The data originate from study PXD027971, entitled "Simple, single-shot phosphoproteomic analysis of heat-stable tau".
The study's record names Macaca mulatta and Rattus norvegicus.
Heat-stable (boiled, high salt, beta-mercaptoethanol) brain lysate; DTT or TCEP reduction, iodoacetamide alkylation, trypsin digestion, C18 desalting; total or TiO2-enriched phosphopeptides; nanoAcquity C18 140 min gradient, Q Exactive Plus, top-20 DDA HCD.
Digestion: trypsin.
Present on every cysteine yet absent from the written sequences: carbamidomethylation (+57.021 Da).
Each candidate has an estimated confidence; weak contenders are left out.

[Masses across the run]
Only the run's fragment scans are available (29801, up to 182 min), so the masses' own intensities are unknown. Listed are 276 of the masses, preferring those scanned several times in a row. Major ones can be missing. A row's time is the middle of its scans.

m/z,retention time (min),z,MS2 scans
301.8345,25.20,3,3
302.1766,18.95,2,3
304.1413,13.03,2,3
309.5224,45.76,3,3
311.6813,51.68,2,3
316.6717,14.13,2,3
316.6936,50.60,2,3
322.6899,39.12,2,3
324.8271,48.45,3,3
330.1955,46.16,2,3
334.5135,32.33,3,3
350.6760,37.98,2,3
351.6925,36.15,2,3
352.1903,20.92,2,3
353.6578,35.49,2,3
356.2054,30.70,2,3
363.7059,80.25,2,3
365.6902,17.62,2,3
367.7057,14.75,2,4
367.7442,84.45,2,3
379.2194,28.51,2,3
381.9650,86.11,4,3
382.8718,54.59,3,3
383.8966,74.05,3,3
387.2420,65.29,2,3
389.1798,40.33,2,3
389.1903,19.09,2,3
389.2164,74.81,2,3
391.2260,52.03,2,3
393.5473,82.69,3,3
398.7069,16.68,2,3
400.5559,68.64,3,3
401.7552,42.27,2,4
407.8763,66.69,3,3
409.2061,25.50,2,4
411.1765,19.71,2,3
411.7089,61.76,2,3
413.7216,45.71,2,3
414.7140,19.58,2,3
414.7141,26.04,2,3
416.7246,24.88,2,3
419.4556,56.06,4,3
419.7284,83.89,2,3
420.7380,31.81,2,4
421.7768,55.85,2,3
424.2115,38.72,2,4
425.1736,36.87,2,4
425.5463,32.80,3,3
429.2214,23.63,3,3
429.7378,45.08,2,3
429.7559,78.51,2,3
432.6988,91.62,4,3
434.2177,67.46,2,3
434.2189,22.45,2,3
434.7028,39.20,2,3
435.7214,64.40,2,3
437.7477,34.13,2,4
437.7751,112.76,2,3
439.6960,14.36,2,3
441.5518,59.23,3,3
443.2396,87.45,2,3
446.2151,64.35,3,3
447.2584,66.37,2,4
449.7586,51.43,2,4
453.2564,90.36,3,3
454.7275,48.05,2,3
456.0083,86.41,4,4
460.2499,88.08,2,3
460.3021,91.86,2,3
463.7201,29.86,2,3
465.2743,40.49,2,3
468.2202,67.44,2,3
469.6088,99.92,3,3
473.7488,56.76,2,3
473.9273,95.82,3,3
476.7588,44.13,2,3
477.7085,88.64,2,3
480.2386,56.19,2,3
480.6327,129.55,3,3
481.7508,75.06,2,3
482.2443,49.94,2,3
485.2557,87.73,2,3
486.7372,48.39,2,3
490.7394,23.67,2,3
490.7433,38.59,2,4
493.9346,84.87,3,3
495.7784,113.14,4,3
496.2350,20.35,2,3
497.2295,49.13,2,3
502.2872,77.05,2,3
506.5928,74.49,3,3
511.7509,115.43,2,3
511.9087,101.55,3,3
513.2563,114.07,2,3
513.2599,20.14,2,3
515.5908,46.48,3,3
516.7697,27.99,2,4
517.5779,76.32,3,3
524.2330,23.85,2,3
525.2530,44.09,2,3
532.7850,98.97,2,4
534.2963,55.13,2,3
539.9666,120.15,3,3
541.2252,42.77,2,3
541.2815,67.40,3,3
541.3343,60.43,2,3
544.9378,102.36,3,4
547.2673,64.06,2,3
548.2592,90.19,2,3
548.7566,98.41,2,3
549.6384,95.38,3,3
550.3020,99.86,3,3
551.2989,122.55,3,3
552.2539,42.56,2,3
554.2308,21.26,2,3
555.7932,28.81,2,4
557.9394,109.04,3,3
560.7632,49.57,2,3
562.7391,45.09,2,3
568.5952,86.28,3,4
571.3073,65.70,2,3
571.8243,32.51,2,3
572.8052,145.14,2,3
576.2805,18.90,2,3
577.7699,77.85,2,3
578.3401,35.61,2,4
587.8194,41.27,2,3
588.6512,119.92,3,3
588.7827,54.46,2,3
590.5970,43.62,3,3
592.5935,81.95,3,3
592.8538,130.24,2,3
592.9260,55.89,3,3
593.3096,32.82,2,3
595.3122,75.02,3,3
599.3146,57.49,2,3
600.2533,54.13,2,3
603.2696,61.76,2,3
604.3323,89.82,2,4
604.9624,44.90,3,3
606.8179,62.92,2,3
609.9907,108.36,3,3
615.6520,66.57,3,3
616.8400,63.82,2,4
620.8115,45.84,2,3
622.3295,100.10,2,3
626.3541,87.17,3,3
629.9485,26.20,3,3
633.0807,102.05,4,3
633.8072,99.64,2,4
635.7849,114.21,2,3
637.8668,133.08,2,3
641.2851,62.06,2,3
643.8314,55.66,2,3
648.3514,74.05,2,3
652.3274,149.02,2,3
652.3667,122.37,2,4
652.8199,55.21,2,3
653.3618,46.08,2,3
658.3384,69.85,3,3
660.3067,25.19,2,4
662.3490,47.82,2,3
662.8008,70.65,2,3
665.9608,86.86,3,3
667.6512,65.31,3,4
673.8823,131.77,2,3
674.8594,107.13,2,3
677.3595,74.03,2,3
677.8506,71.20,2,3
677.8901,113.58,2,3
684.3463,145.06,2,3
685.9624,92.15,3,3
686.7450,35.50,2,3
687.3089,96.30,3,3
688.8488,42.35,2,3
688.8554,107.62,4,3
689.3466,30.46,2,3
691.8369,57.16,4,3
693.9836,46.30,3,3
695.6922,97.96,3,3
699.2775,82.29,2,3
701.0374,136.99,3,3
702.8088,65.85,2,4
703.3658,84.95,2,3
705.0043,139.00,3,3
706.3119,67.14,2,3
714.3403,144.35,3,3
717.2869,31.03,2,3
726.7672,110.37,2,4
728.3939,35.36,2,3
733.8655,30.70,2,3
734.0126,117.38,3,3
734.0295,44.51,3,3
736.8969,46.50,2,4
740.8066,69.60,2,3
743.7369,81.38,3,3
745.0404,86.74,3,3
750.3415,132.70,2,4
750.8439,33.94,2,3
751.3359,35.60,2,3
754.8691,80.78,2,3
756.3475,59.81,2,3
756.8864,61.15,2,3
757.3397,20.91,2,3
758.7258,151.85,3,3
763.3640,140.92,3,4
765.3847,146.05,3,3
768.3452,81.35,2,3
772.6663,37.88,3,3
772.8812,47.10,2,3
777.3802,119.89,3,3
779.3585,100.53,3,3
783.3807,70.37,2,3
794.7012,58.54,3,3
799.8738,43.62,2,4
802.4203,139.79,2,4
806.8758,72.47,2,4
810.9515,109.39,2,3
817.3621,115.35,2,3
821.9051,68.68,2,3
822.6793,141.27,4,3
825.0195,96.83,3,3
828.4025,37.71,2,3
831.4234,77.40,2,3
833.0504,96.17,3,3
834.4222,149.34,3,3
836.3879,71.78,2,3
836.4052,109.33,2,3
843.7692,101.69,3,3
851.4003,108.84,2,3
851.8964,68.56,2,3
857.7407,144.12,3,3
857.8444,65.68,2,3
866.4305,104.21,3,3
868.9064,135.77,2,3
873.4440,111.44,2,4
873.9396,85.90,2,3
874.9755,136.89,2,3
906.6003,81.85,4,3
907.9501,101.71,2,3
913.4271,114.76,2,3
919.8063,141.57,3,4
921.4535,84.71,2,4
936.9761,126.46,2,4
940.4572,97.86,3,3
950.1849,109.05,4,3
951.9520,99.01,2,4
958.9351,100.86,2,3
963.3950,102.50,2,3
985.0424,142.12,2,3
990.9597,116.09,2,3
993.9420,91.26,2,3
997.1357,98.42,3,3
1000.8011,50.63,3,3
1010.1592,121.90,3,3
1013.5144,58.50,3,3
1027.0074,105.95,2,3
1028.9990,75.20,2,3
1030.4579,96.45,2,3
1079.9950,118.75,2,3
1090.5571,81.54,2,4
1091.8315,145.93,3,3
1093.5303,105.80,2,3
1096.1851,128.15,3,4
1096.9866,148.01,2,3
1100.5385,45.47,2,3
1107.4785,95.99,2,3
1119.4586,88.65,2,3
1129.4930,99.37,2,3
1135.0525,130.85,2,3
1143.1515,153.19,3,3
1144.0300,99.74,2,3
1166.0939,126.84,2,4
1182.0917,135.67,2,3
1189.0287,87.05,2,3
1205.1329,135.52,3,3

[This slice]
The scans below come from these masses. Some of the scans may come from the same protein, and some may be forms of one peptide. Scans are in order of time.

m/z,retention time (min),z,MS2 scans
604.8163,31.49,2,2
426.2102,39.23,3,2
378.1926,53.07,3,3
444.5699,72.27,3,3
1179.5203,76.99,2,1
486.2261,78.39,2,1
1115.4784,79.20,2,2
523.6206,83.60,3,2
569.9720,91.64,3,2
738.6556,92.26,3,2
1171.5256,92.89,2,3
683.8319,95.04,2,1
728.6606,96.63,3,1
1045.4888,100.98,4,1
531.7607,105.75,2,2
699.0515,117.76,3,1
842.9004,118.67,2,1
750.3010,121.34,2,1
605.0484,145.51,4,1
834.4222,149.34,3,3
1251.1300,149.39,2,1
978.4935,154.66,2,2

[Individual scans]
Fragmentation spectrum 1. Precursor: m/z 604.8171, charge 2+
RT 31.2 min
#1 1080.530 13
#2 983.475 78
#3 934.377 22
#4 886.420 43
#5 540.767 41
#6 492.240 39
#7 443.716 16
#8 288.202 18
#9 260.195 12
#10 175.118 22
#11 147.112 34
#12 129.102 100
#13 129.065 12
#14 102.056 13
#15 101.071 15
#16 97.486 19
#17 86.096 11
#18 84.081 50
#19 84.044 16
Ion assignments: 983.475 y_9; 84.081 Imm-K-NH3; 886.420 y_8; 540.767 y_10++; 492.240 y_4; 175.118 y_1; 443.716 y_8++; 84.044 Imm-E-H2O; 102.056 Imm-E; 1080.530 y_10
Possible sequences:
* KPPPAEPTSER (high)
From: Microtubule-associated protein tau (MAPT, P57786)

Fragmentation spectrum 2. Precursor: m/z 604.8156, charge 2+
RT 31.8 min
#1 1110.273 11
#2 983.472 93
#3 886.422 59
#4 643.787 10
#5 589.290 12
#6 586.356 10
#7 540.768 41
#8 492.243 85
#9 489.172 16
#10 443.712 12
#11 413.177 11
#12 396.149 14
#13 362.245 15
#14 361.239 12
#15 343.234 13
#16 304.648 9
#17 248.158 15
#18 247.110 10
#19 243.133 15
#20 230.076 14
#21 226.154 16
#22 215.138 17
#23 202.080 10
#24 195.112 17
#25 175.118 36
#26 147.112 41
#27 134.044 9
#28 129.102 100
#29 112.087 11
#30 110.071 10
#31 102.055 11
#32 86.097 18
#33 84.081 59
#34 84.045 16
The same precursor as scan 1. The peaks in common include that scan's y_1, y_4, y_8, y_8++, y_9 and y_10++.
Ion assignments: 983.472 y_9; 492.243 y_4; 886.422 y_8; 84.081 Imm-K-NH3; 540.768 y_10++; 175.118 y_1; 195.112 int PP; 226.154 b_2; 84.045 Imm-E-H2O; 443.712 y_8++; 589.290 y_5; 102.055 Imm-E; 112.087 Imm-R-NH3
Possible sequences:
* KPPPAEPTSER (high)
From: Microtubule-associated protein tau (MAPT, P57786)

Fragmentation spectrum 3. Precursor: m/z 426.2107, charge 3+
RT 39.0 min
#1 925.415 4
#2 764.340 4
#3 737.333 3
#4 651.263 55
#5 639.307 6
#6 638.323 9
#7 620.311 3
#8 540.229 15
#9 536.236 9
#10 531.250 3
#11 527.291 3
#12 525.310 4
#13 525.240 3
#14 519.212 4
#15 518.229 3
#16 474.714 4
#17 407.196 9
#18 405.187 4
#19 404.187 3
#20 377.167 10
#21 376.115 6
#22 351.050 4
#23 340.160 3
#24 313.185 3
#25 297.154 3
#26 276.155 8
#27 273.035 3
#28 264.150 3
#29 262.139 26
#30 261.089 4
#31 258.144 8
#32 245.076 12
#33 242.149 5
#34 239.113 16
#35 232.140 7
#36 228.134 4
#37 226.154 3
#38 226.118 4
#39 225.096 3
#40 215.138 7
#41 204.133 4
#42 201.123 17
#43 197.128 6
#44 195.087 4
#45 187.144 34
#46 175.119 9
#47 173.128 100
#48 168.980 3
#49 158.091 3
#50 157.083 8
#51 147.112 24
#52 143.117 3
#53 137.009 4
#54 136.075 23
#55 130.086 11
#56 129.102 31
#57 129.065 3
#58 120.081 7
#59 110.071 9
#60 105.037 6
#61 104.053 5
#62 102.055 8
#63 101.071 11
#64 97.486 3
Ion assignments: 187.144 a_2; 129.102 y_1-H2O; 262.139 y_2; 147.112 y_1; 136.075 Imm-Y; 540.229 y_4; 130.086 y_1-NH3; 101.071 Imm-Q; 377.167 y_3; 638.323 b_6; 110.071 Imm-H; 215.138 b_2; 197.128 b_2-H2O; 925.415 y_8; 620.311 b_6-H2O; 340.160 int THT
Possible sequences:
* ITHTGQVYDDK (high)
From: NADH dehydrogenase [ubiquinone] iron-sulfur protein 6, mitochondrial (EGK_16330, A0A8J8XJQ3)

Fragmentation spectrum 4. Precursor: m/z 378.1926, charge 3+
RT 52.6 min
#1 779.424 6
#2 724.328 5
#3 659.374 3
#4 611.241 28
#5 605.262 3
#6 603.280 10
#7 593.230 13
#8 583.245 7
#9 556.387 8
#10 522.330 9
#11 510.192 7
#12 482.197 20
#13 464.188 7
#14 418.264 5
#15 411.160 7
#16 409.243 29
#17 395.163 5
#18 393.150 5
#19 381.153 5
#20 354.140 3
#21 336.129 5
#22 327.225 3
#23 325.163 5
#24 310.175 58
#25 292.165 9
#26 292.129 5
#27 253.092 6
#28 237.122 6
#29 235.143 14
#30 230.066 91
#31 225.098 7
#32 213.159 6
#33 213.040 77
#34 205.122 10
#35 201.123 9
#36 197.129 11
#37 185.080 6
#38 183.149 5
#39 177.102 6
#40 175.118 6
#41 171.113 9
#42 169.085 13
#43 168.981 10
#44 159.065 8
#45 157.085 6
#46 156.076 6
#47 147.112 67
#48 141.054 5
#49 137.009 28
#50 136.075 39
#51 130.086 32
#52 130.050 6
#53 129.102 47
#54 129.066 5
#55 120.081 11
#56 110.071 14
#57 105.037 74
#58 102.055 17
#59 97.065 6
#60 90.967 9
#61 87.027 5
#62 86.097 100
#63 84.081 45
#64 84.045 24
Ion assignments: 86.097 Imm-L/I; 147.112 y_1; 310.175 y_2; 129.102 y_1-H2O; 84.081 Imm-K-NH3; 136.075 Imm-Y; 130.086 y_1-NH3; 409.243 y_3; 611.241 b_6; 84.045 Imm-E-H2O; 482.197 b_5; 102.055 Imm-E; 110.071 Imm-H; 593.230 b_6-H2O; 205.122 y_3++; 522.330 y_4; 292.165 y_2-H2O; 583.245 a_6; 411.160 b_4; 225.098 int DH-CO; 464.188 b_5-H2O; 253.092 int DH; 213.159 int IV; 779.424 y_7; 129.066 int GA; 336.129 b_3-H2O; 724.328 b_7; 393.150 b_4-H2O; 381.153 int DHGA; 395.163 int HGAE; 354.140 b_3
Possible sequences:
* TDHGAEIVYK (high)
From: Microtubule-associated protein tau (MAPT, P57786)

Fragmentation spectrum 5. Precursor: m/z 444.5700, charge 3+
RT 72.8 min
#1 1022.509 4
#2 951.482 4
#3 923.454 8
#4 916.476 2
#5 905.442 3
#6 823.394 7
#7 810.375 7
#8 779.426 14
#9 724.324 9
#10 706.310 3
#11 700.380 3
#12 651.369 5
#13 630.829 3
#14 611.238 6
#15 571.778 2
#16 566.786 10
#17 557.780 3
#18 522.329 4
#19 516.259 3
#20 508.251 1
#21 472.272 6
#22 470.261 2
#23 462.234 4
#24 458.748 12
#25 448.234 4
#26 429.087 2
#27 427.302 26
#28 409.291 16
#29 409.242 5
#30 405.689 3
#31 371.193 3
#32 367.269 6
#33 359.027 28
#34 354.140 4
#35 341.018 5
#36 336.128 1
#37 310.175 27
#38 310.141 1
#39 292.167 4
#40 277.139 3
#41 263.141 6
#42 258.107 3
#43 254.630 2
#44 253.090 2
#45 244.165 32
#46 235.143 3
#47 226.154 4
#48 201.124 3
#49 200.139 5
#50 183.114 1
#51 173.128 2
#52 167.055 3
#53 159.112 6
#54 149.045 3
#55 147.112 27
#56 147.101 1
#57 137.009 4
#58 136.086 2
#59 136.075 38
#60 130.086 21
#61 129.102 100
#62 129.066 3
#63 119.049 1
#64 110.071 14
Relative to scan 4, the neutral mass is about 199.13 Da heavier. The peaks in common include that scan's y_1, y_2, y_3, y_4 and y_7. Shifted by that mass: that scan's b_6 to 810.375 (b_8 here), b_7 to 923.454 (b_9 here).
Ion assignments: 129.102 y_1-H2O; 136.075 Imm-Y; 310.175 y_2; 147.112 y_1; 130.086 y_1-NH3; 110.071 Imm-H; 779.426 y_7; 458.748 y_8++; 566.786 y_10++; 923.454 b_9; 810.375 b_8; 409.242 y_3; 651.369 y_5; 200.139 b_2; 354.140 int TDH; 292.167 y_2-H2O; 522.329 y_4; 462.234 b_9++; 371.193 int GAEI; 258.107 int GAE; 557.780 y_10-H2O++; 630.829 y_11++; 516.259 y_9++; 405.689 b_8++; 129.066 int GA; 905.442 b_9-H2O; 277.139 b_5++; 253.090 int DH; 916.476 y_8; 336.128 int TDH-H2O; 183.114 b_2-NH3
Possible sequences:
* AKTDHGAEIVYK (high)
From: Microtubule-associated protein tau (MAPT, P57786)

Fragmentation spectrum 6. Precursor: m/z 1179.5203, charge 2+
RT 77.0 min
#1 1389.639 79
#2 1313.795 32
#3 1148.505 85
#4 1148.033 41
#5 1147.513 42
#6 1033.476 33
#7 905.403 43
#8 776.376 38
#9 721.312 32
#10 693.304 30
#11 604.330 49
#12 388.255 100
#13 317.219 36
Ion assignments: 388.255 y_4; 1148.505 y_11; 1389.639 y_13; 604.330 y_6; 905.403 b_8-CH4SO; 776.376 y_8; 317.219 y_3; 1033.476 y_10; 721.312 b_6
Possible sequences:
* KDQEGYTM[Oxidation]LQDQEGDTDAGLK (fairly high)
From: Microtubule-associated protein tau (MAPT, P57786)

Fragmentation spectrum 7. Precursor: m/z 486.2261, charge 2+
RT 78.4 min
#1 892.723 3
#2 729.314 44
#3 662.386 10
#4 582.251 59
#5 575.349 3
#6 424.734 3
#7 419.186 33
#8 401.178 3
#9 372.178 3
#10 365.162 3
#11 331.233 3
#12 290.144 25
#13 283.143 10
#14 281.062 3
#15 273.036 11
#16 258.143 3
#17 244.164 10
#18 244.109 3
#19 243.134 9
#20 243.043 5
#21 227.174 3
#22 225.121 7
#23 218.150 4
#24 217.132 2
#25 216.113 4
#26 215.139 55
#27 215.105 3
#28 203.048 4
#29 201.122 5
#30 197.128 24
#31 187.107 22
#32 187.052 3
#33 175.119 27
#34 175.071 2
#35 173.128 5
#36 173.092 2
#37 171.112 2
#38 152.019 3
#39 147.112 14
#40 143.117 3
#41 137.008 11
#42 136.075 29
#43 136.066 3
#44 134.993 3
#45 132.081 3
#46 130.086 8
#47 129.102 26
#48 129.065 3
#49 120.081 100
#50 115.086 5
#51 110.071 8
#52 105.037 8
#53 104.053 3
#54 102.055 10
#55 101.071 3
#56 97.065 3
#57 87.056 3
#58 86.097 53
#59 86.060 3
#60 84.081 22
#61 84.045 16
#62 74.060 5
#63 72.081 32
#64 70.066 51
Ion assignments: 120.081 Imm-F; 582.251 y_4; 215.139 a_2; 86.097 Imm-L/I; 729.314 y_5; 419.186 y_3; 136.075 Imm-Y; 175.119 y_1; 290.144 y_2; 84.045 Imm-E-H2O; 102.055 a_1; 243.134 b_2; 225.121 b_2-H2O; 401.178 y_3-H2O; 365.162 y_5++
Possible sequences:
* ELFYEDR (high)
From: Four and a half LIM domains protein 3 (FHL3, A0A1D5QLX7)

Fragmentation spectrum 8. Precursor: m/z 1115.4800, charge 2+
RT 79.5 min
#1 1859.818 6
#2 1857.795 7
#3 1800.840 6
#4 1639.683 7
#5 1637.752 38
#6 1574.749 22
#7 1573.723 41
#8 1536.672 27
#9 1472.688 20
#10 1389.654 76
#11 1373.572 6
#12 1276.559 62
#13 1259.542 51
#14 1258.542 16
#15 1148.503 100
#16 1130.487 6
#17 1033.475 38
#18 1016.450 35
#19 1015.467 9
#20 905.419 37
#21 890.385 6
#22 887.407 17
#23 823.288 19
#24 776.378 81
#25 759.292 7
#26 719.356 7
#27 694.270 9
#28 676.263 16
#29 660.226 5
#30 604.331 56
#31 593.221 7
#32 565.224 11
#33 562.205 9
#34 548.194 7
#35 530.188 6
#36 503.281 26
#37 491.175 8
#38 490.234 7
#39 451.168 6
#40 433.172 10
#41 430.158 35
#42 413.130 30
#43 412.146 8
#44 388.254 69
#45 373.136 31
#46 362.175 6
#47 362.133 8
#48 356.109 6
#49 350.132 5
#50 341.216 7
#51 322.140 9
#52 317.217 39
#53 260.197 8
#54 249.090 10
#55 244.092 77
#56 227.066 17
Compared with scan 6, this peptide measures about 128.08 Da lighter. Recurring here: that scan's y_3, y_4, y_6, y_8, y_10, y_11 and y_13. Moved by the same mass: that scan's b_6 to 593.221 (b_5 here).
Ion assignments: 1148.503 y_11; 776.378 y_8; 244.092 b_2; 1389.654 y_13; 388.254 y_4; 1276.559 y_12; 604.331 y_6; 1259.542 y_12-NH3; 1573.723 y_15-CH4SO; 317.217 y_3; 1033.475 y_10; 1637.752 y_15; 905.419 y_9; 1016.450 y_10-NH3; 430.158 b_4; 373.136 b_3; 413.130 b_4-NH3; 1536.672 y_14; 503.281 y_5; 1472.688 y_14-CH4SO; 823.288 b_7-H2O; 227.066 b_2-NH3; 887.407 y_9-H2O; 676.263 b_6-H2O; 1258.542 y_12-H2O; 565.224 a_5; 249.090 int TM[Oxidation]; 1015.467 y_10-H2O; 322.140 int GYT; 694.270 b_6; 412.146 b_4-H2O; 260.197 y_2; 490.234 int TM[Oxidation]LQ; 1857.795 y_17; 719.356 y_7; 593.221 b_5; 356.109 b_3-NH3; 1130.487 y_11-H2O; 890.385 b_8-CH4SO; 362.175 int TM[Oxidation]L; 350.132 int EGY
Possible sequences:
* DQEGYTM[Oxidation]LQDQEGDTDAGLK (high)
From: Microtubule-associated protein tau (MAPT, P57786)

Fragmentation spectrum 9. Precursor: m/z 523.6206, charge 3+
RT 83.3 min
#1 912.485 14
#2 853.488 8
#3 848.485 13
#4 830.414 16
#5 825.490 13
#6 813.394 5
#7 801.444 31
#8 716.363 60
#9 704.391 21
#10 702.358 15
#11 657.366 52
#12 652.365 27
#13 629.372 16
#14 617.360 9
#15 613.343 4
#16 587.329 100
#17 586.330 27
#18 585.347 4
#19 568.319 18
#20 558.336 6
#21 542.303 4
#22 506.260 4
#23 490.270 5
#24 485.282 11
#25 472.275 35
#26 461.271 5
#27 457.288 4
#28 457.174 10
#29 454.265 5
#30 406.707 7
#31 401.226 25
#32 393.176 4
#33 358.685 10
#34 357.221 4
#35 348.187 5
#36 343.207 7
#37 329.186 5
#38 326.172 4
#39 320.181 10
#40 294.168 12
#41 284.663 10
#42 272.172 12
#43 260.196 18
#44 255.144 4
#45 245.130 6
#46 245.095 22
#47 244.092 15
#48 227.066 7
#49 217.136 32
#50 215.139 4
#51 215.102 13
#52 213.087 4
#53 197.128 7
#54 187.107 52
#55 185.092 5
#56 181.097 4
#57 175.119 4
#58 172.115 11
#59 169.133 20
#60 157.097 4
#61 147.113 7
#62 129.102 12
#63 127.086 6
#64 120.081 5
Ion assignments: 716.363 y_6; 657.366 b_6; 472.275 y_4; 652.365 y_6-CH4SO; 586.330 b_5; 260.196 y_2; 568.319 b_5-H2O; 629.372 a_6; 912.485 y_8; 825.490 a_8; 848.485 y_8-CH4SO; 129.102 y_1-H2O; 485.282 b_4; 284.663 b_5-H2O++; 457.174 int PM[Oxidation]PD; 320.181 b_6-H2O++; 358.685 y_6++; 853.488 b_8; 147.113 y_1; 558.336 a_5; 329.186 b_6++; 454.265 y_4-H2O; 457.288 a_4; 357.221 b_3; 326.172 int PDL
Possible sequences:
* SRLQTAPVPM[Oxidation]PDLK (high)
From: Microtubule-associated protein tau (MAPT, P57786)
Probably co-isolated: DVQDPFAPR (2+, m/z 522.76): 175.119 y_1; 215.102 b_2; 272.172 y_2; 343.207 y_3; 587.329 y_5; 702.358 y_6; 830.414 y_7

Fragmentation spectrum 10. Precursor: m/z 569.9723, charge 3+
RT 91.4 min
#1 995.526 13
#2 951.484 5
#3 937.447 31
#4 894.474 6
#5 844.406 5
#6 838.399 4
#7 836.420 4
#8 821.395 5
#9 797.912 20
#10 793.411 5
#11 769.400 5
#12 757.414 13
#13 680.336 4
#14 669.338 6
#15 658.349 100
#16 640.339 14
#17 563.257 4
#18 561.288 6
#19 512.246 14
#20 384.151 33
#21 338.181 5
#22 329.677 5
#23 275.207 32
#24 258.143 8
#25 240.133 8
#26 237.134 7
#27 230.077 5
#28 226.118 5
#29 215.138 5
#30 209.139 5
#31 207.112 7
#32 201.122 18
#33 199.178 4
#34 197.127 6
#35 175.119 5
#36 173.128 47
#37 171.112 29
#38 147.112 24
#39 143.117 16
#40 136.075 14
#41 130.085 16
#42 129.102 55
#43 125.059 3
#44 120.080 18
Ion assignments: 658.349 y_7; 129.102 y_1-H2O; 173.128 int SL-CO; 384.151 int PGGGN[Deamidated]; 275.207 y_2; 171.112 b_2; 147.112 y_1; 797.912 y_16++; 201.122 int SL; 130.085 y_1-NH3; 143.117 a_2; 512.246 int PGGGN[Deamidated]K; 995.526 y_10; 757.414 y_8; 240.133 b_3-H2O; 258.143 b_3; 237.134 int HV; 894.474 y_9; 197.127 int VP; 669.338 y_13++; 561.288 y_6; 769.400 y_15++; 329.677 y_7++; 230.077 int DN; 209.139 int HV-CO; 338.181 int THV; 951.484 b_9; 215.138 int IT
Possible sequences:
* IGSLDNITHVPGGGN[Deamidated]KK (fairly high)
From: Microtubule-associated protein tau (MAPT, P57786)

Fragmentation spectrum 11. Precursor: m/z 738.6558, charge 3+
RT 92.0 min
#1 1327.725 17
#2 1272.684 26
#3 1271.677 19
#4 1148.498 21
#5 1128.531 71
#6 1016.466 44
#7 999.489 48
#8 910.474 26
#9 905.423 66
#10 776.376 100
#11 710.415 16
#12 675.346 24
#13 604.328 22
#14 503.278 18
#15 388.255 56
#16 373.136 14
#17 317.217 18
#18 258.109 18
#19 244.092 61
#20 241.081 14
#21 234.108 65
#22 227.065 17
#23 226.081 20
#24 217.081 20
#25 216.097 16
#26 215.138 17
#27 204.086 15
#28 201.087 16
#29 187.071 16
Relative to scan 8, the neutral mass is about 16.00 Da lighter. The peaks in common include scan 8's b_3, y_3, y_4, y_5, y_6, y_8, y_9 and y_11.
Ion assignments: 776.376 y_8; 905.423 y_9; 244.092 b_2; 388.255 y_4; 1016.466 y_10-NH3; 604.328 y_6; 1148.498 y_11; 217.081 int DT; 226.081 b_2-H2O; 503.278 y_5; 258.109 int QE; 317.217 y_3; 227.065 b_2-NH3; 187.071 int EG; 216.097 a_2; 373.136 b_3
Possible sequences:
* DQEGYTMLQDQEGDTDAGLK (fairly high)
From: Microtubule-associated protein tau (MAPT, P57786)

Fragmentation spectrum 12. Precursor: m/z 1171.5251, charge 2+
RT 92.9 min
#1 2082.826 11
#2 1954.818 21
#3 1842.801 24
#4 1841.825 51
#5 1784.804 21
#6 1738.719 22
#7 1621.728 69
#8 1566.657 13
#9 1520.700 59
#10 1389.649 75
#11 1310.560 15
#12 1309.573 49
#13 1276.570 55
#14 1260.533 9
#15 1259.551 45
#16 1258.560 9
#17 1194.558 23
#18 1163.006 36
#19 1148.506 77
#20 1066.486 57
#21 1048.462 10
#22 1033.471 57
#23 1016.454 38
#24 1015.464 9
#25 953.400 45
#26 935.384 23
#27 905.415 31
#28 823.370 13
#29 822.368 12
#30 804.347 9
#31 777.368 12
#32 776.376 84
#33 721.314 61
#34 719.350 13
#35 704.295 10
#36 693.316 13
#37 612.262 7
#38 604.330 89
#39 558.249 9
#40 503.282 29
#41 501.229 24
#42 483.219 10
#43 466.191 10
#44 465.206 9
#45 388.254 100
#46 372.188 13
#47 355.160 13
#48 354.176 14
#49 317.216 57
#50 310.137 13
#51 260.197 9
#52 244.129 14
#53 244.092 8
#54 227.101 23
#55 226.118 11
Against scan 6, this peptide measures about 15.99 Da lighter. The peaks in common include scan 6's b_6, y_3, y_4, y_6, y_8, y_10, y_11 and y_13.
Ion assignments: 388.254 y_4; 604.330 y_6; 776.376 y_8; 1148.506 y_11; 1389.649 y_13; 1621.728 y_15; 721.314 b_6; 1520.700 y_14; 1033.471 y_10; 1066.486 b_9; 317.216 y_3; 1276.570 y_12; 1841.825 y_17; 1309.573 b_11; 953.400 b_8; 1259.551 y_12-NH3; 1016.454 y_10-NH3; 1163.006 precursor-NH3++; 905.415 y_9; 503.282 y_5; 501.229 b_4; 227.101 b_2-NH3; 935.384 b_8-H2O; 1194.558 b_10; 1738.719 b_15; 1784.804 y_16; 1954.818 b_17; 354.176 b_3-H2O; 244.129 b_2; 693.316 a_6; 372.188 b_3; 355.160 b_3-NH3; 719.350 y_7; 1566.657 b_13; 823.370 b_7 iso1; 822.368 b_7; 2082.826 b_19; 226.118 b_2-H2O; 1048.462 b_9-H2O; 483.219 b_4-H2O; 704.295 b_6-NH3; 1258.560 y_12-H2O; 1015.464 y_10-H2O; 558.249 b_5; 260.197 y_2; 804.347 b_7-H2O; 244.092 int DQ
Possible sequences:
* KDQEGYTMLQDQEGDTDAGLK (high)
From: Microtubule-associated protein tau (MAPT, P57786)

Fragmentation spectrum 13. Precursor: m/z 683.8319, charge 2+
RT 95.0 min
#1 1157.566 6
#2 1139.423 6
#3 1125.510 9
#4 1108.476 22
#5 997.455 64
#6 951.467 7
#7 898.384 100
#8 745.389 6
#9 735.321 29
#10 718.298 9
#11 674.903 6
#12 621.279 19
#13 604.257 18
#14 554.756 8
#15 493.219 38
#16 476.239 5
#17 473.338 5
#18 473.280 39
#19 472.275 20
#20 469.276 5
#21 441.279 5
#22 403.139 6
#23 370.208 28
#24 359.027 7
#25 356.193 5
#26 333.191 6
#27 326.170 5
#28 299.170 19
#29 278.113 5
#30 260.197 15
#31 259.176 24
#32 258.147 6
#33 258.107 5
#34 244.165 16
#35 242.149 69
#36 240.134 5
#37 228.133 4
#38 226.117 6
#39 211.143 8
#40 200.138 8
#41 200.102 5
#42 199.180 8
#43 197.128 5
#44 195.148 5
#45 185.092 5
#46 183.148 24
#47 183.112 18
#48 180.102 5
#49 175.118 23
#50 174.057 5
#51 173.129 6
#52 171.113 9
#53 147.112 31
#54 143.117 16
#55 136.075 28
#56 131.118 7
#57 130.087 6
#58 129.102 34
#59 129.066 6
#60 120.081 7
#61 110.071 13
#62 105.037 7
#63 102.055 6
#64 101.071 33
Ion assignments: 898.384 y_6; 242.149 b_3; 997.455 y_7; 493.219 y_3; 129.102 y_1-H2O; 101.071 a_2; 147.112 y_1; 735.321 y_5; 136.075 Imm-Y; 370.208 b_4; 1108.476 y_8-NH3; 299.170 int GLQ; 621.279 y_4; 604.257 y_4-NH3; 143.117 int GL-CO; 171.113 int GL; 1125.510 y_8; 718.298 y_5-NH3; 200.138 int QV-CO; 403.139 int NQC; 130.087 y_1-NH3; 333.191 y_2; 129.066 b_2; 469.276 b_5; 278.113 int YN; 441.279 a_5; 228.133 int QV
Possible sequences:
* AGLQVYNQCWK (high)
From: CD59 glycoprotein (C14H11orf91, A0A5F8AJX4)

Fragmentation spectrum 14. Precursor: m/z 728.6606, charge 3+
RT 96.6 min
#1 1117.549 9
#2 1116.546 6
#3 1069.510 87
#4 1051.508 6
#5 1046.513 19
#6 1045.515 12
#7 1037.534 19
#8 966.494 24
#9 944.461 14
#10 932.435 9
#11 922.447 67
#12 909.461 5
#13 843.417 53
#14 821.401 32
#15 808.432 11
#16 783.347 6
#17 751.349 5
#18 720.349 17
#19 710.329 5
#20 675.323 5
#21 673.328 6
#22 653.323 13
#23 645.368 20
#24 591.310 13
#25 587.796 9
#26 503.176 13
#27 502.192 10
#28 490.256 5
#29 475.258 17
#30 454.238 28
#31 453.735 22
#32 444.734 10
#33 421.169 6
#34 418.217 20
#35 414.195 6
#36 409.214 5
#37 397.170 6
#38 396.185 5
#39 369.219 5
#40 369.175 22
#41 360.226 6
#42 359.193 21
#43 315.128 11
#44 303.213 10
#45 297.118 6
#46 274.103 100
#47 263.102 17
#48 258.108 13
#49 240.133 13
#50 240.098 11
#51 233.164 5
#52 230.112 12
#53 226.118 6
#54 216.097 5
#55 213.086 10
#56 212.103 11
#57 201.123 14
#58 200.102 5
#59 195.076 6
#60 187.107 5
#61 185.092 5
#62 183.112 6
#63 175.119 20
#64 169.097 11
Ion assignments: 966.494 y_9; 645.368 y_6; 1037.534 y_10; 475.258 y_4; 503.176 b_4-NH3; 258.108 b_2; 230.112 a_2; 808.432 y_7; 240.098 b_2-H2O; 303.213 y_2; 502.192 b_4-H2O; 587.796 y_11++; 783.347 y_14++; 909.461 y_8; 751.349 y_14-CH4SO++
Possible sequences:
* QEFDVM[Oxidation]EDHAGTYGLGDRK (high)
From: Microtubule-associated protein tau (MAPT, P57786)
Probably co-isolated: QADVPAAVTAAAATTPAAEDAAAK (3+, m/z 728.04): 200.102 b_2; 315.128 b_3; 414.195 b_4; 653.323 b_7; 843.417 y_9; 944.461 y_10; 1045.515 y_11; 1116.546 y_12

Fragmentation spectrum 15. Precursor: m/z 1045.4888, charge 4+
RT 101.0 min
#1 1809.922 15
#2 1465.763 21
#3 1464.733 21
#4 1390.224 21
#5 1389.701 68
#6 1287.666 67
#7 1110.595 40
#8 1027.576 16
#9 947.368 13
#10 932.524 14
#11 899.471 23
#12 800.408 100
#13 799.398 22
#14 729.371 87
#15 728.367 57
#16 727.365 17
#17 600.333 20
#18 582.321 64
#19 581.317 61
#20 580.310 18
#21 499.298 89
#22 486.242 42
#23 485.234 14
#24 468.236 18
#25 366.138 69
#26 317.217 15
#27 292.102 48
Ion assignments: no assignments
Possible sequences: unassigned

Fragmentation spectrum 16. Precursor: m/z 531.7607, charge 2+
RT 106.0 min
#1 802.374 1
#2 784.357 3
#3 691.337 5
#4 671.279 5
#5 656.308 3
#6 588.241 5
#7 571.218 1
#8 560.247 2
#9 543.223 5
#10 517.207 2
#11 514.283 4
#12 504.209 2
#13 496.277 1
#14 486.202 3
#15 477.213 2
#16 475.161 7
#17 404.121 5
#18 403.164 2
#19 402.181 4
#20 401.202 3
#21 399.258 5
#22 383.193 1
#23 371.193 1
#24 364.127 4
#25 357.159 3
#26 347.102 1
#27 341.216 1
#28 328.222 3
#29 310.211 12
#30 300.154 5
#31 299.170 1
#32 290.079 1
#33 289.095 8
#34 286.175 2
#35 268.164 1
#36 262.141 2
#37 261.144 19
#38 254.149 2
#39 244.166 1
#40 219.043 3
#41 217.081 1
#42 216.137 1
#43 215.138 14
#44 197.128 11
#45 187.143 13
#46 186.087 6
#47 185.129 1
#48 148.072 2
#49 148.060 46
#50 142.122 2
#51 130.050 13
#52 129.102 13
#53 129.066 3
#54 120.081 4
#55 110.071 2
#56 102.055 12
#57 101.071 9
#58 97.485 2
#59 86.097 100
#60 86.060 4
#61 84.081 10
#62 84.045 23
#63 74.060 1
Ion assignments: 86.097 Imm-L/I; 148.060 y_1; 84.045 Imm-E-H2O; 261.144 y_2; 215.138 b_2; 187.143 a_2; 130.050 y_1-H2O; 102.055 Imm-E; 197.128 b_2-H2O; 101.071 Imm-Q; 289.095 int QC; 186.087 int GQ; 588.241 y_5-H2O; 300.154 int ELG; 514.283 b_5; 402.181 int QCL; 784.357 b_7-H2O; 403.164 y_3-H2O; 496.277 b_5-H2O; 802.374 b_7; 299.170 int LGQ; 74.060 a_1
Possible sequences:
* TLELGQCLE (fairly high)
From: KH-like RNA-binding domain-containing protein (Dppa5al1, A0ABK0LVI1, Rattus norvegicus)

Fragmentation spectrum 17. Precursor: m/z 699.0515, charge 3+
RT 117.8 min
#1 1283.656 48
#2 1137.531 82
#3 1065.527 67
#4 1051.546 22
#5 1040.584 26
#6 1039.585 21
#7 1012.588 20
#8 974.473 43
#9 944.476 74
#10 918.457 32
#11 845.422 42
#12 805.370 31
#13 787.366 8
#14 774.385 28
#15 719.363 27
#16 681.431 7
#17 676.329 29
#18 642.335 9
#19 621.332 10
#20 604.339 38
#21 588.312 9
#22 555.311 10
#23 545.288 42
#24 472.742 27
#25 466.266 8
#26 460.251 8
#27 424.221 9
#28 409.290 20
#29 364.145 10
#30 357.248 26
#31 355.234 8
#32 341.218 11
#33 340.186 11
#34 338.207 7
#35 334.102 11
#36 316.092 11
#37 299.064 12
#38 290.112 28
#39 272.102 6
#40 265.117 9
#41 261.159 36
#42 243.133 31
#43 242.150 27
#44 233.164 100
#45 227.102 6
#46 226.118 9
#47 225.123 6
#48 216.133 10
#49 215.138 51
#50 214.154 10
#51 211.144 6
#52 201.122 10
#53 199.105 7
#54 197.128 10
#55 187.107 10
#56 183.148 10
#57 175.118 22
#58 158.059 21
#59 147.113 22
Ion assignments: 944.476 y_9; 215.138 a_2; 1283.656 y_12; 604.339 y_6; 243.133 b_2; 719.363 y_7; 472.742 y_9++; 175.118 y_1; 340.186 int PEL; 642.335 y_12++; 466.266 b_4-H2O; 355.234 int LLQ; 338.207 b_3-H2O; 225.123 b_2-H2O
Possible sequences:
* ELLQLSKPELPQDGTGTLR (fairly high)
From: Proenkephalin-A (PENK, A0A5K1TUC2)
Probably co-isolated: FIYEAWQGVER (2+, m/z 699.34): 261.159 b_2; 424.221 b_3; 460.251 y_4; 588.312 y_5; 774.385 y_6; 845.422 y_7; 1137.531 y_9

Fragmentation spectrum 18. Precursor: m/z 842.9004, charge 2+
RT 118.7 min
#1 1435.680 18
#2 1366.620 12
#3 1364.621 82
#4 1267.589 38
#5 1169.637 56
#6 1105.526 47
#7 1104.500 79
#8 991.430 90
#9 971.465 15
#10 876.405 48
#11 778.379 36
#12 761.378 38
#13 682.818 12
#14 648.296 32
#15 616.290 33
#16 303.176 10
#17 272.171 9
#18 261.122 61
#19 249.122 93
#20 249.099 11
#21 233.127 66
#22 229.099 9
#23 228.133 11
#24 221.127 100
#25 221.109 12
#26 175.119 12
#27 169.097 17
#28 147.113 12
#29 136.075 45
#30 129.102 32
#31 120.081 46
Ion assignments: no assignments
Possible sequences: no reliable match

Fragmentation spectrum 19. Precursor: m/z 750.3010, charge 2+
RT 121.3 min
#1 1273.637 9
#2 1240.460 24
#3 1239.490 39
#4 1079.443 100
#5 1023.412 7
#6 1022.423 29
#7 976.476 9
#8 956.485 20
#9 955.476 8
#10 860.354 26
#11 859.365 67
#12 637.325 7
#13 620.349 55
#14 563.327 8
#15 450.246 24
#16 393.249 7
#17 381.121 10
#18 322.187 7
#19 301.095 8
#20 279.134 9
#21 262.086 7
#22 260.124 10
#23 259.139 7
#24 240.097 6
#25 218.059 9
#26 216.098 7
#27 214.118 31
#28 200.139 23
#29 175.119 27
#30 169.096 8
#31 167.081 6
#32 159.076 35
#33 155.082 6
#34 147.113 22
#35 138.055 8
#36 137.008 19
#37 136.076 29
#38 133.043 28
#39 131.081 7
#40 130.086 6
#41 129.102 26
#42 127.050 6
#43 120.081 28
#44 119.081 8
Ion assignments: 620.349 y_5; 159.076 b_2; 136.076 Imm-Y; 120.081 Imm-F; 133.043 Imm-C(cam); 175.119 y_1; 1240.460 y_9; 450.246 y_3; 260.124 b_3; 563.327 y_4; 131.081 a_2; 1023.412 y_7; 322.187 y_2
Possible sequences:
* TGTCGY[Phospho]CGLQFR (fairly high)
From: NADH dehydrogenase [ubiquinone] iron-sulfur protein 6, mitochondrial (EGK_16330, A0A8J8XJQ3)

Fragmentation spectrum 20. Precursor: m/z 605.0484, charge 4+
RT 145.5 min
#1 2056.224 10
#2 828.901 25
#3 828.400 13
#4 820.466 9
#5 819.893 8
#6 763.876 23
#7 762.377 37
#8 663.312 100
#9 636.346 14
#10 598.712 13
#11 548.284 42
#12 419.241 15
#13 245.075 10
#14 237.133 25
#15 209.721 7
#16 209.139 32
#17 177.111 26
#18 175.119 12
Ion assignments: no assignments
Possible sequences: unknown

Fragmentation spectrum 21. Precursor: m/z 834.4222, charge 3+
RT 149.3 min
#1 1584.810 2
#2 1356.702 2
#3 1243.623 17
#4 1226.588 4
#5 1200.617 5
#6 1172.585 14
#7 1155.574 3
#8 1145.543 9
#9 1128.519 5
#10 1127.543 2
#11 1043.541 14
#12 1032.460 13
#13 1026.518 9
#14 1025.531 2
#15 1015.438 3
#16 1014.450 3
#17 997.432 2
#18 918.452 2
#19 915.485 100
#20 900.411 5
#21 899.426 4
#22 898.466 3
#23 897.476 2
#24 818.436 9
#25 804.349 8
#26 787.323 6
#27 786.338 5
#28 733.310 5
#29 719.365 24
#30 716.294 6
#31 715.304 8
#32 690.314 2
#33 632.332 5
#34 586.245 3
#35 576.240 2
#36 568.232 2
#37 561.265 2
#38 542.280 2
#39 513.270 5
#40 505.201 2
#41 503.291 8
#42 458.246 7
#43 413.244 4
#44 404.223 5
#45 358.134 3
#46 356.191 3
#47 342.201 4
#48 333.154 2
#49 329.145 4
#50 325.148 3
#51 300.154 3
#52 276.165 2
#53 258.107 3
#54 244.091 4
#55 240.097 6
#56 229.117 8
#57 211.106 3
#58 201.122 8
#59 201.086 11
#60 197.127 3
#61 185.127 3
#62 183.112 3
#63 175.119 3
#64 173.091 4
Ion assignments: 915.485 y_8; 719.365 y_6; 1243.623 y_11; 1043.541 y_9; 1172.585 y_10; 1032.460 b_9; 201.086 int AE; 818.436 y_7; 1026.518 y_9-NH3; 1145.543 b_10; 804.349 b_7; 503.291 y_4; 715.304 b_6-H2O; 229.117 b_2; 201.122 a_2; 458.246 y_8++; 787.323 b_7-NH3; 240.097 int EQ-H2O; 404.223 y_3; 632.332 y_5; 786.338 b_7-H2O; 733.310 b_6; 900.411 b_8-NH3; 1128.519 b_10-NH3; 513.270 y_9-H2O++; 329.145 int AEQ; 173.091 int AE-CO; 342.201 int IDL; 1226.588 y_11-NH3; 244.091 int NE; 899.426 b_8-H2O; 325.148 b_3-H2O; 300.154 int AID; 185.127 int AI; 898.466 y_8-NH3; 175.119 y_1; 258.107 int EQ; 197.127 int PV; 586.245 b_5; 358.134 int NEN; 1014.450 b_9-H2O; 1015.438 b_9-NH3; 211.106 b_2-H2O; 1025.531 y_9-H2O; 1356.702 y_12; 505.201 int NENF; 276.165 y_2; 897.476 y_8-H2O; 568.232 b_5-H2O; 1584.810 y_14; 333.154 int NFA
Possible sequences:
* EVNENFAIDLIAEQPVSEVQTR (high)
From: NADH dehydrogenase [ubiquinone] iron-sulfur protein 6, mitochondrial (EGK_16330, A0A8J8XJQ3)

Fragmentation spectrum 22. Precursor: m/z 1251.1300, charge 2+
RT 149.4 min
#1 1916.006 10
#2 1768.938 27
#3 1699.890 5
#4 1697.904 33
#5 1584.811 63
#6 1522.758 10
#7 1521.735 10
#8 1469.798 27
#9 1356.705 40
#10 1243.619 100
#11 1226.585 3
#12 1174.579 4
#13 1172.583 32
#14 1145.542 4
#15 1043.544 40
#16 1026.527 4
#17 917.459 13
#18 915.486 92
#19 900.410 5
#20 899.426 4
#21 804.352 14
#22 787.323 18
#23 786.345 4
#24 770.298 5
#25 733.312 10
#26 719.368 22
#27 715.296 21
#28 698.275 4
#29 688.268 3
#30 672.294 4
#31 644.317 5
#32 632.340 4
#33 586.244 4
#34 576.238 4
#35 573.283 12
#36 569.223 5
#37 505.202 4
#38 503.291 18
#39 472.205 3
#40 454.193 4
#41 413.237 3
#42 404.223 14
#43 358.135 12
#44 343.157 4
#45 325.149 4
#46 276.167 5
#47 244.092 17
Same neutral mass as scan 21, in a different charge state and at about the same time. Shared peaks include that scan's y_5, y_6, y_8, y_9, y_10, y_11, y_12 and y_14.
Ion assignments: 1243.619 y_11; 915.486 y_8; 1584.811 y_14; 1356.705 y_12; 1043.544 y_9; 1697.904 y_15; 1172.583 y_10; 1768.938 y_16; 1469.798 y_13; 719.368 y_6; 715.296 b_6-H2O; 787.323 b_7-NH3; 503.291 y_4; 244.092 int NE; 404.223 y_3; 804.352 b_7; 358.135 int NEN; 733.312 b_6; 1916.006 y_17; 276.167 y_2; 900.410 b_8-NH3; 569.223 b_5-NH3; 454.193 b_4-H2O; 786.345 b_7-H2O; 586.244 b_5; 325.149 b_3-H2O; 505.202 int NENF; 343.157 b_3; 1026.527 y_9-NH3; 632.340 y_5; 1145.542 b_10; 899.426 b_8-H2O; 1226.585 y_11-NH3; 413.237 int AIDL; 472.205 b_4
Possible sequences:
* EVNENFAIDLIAEQPVSEVQTR (high)
From: NADH dehydrogenase [ubiquinone] iron-sulfur protein 6, mitochondrial (EGK_16330, A0A8J8XJQ3)

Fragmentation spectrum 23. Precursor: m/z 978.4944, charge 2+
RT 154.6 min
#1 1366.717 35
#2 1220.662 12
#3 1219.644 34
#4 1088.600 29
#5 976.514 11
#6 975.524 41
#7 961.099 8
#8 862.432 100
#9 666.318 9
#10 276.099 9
Ion assignments: 862.432 y_8; 975.524 y_9; 1366.717 y_12; 1219.644 y_11; 1088.600 y_10; 276.099 int M[Oxidation]Q; 666.318 y_6
Possible sequences:
* LAM[Oxidation]QEFMILPVGAESFR via the M+1 peak (fairly high)
From: phosphopyruvate hydratase (ENO2, F6X1V9)

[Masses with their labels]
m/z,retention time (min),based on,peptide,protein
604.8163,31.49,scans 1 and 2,KPPPAEPTSER,MAPT
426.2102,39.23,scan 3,ITHTGQVYDDK,"NADH dehydrogenase [ubiquinone] iron-sulfur protein 6, mitochondrial (A0A8J8XJQ3)"
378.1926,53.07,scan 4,TDHGAEIVYK,MAPT
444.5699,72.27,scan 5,AKTDHGAEIVYK,MAPT
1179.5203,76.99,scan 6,KDQEGYTM[Oxidation]LQDQEGDTDAGLK,MAPT
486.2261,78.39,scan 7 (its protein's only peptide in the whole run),ELFYEDR,FHL3 (rests on one peptide)
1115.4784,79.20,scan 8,DQEGYTM[Oxidation]LQDQEGDTDAGLK,MAPT
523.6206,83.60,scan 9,SRLQTAPVPM[Oxidation]PDLK,MAPT
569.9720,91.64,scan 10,IGSLDNITHVPGGGN[Deamidated]KK,MAPT
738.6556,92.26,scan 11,DQEGYTMLQDQEGDTDAGLK,MAPT
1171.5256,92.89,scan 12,KDQEGYTMLQDQEGDTDAGLK,MAPT
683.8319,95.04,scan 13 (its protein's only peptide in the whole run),AGLQVYNQCWK,C14H11orf91 (rests on one peptide)
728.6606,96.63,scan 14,QEFDVM[Oxidation]EDHAGTYGLGDRK,MAPT
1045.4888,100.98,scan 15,not assigned,-
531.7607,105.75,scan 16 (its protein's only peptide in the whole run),TLELGQCLE,Dppa5al1 (rests on one peptide)
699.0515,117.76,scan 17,ELLQLSKPELPQDGTGTLR,PENK
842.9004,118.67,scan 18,not assigned,-
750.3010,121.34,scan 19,TGTCGY[Phospho]CGLQFR,"NADH dehydrogenase [ubiquinone] iron-sulfur protein 6, mitochondrial (A0A8J8XJQ3)"
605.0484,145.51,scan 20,not assigned,-
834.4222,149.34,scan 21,EVNENFAIDLIAEQPVSEVQTR,"NADH dehydrogenase [ubiquinone] iron-sulfur protein 6, mitochondrial (A0A8J8XJQ3)"
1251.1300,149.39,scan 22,EVNENFAIDLIAEQPVSEVQTR,"NADH dehydrogenase [ubiquinone] iron-sulfur protein 6, mitochondrial (A0A8J8XJQ3)"
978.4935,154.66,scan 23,LAM[Oxidation]QEFMILPVGAESFR via the M+1 peak,ENO2

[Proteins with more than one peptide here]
- Scans 1, 2, 4, 5, 6, 8, 9, 10, 11, 12 and 14: 8 peptides of Microtubule-associated protein tau (MAPT, P57786). These scans cover residues 6-44, 193-203, 259-272, 372-388 and 402-413 of its 459 residues.
- Scans 3, 19, 21 and 22: 3 peptides of NADH dehydrogenase [ubiquinone] iron-sulfur protein 6, mitochondrial (EGK_16330, A0A8J8XJQ3). These scans cover residues 39-49, 62-83 and 109-120 of its 124 residues.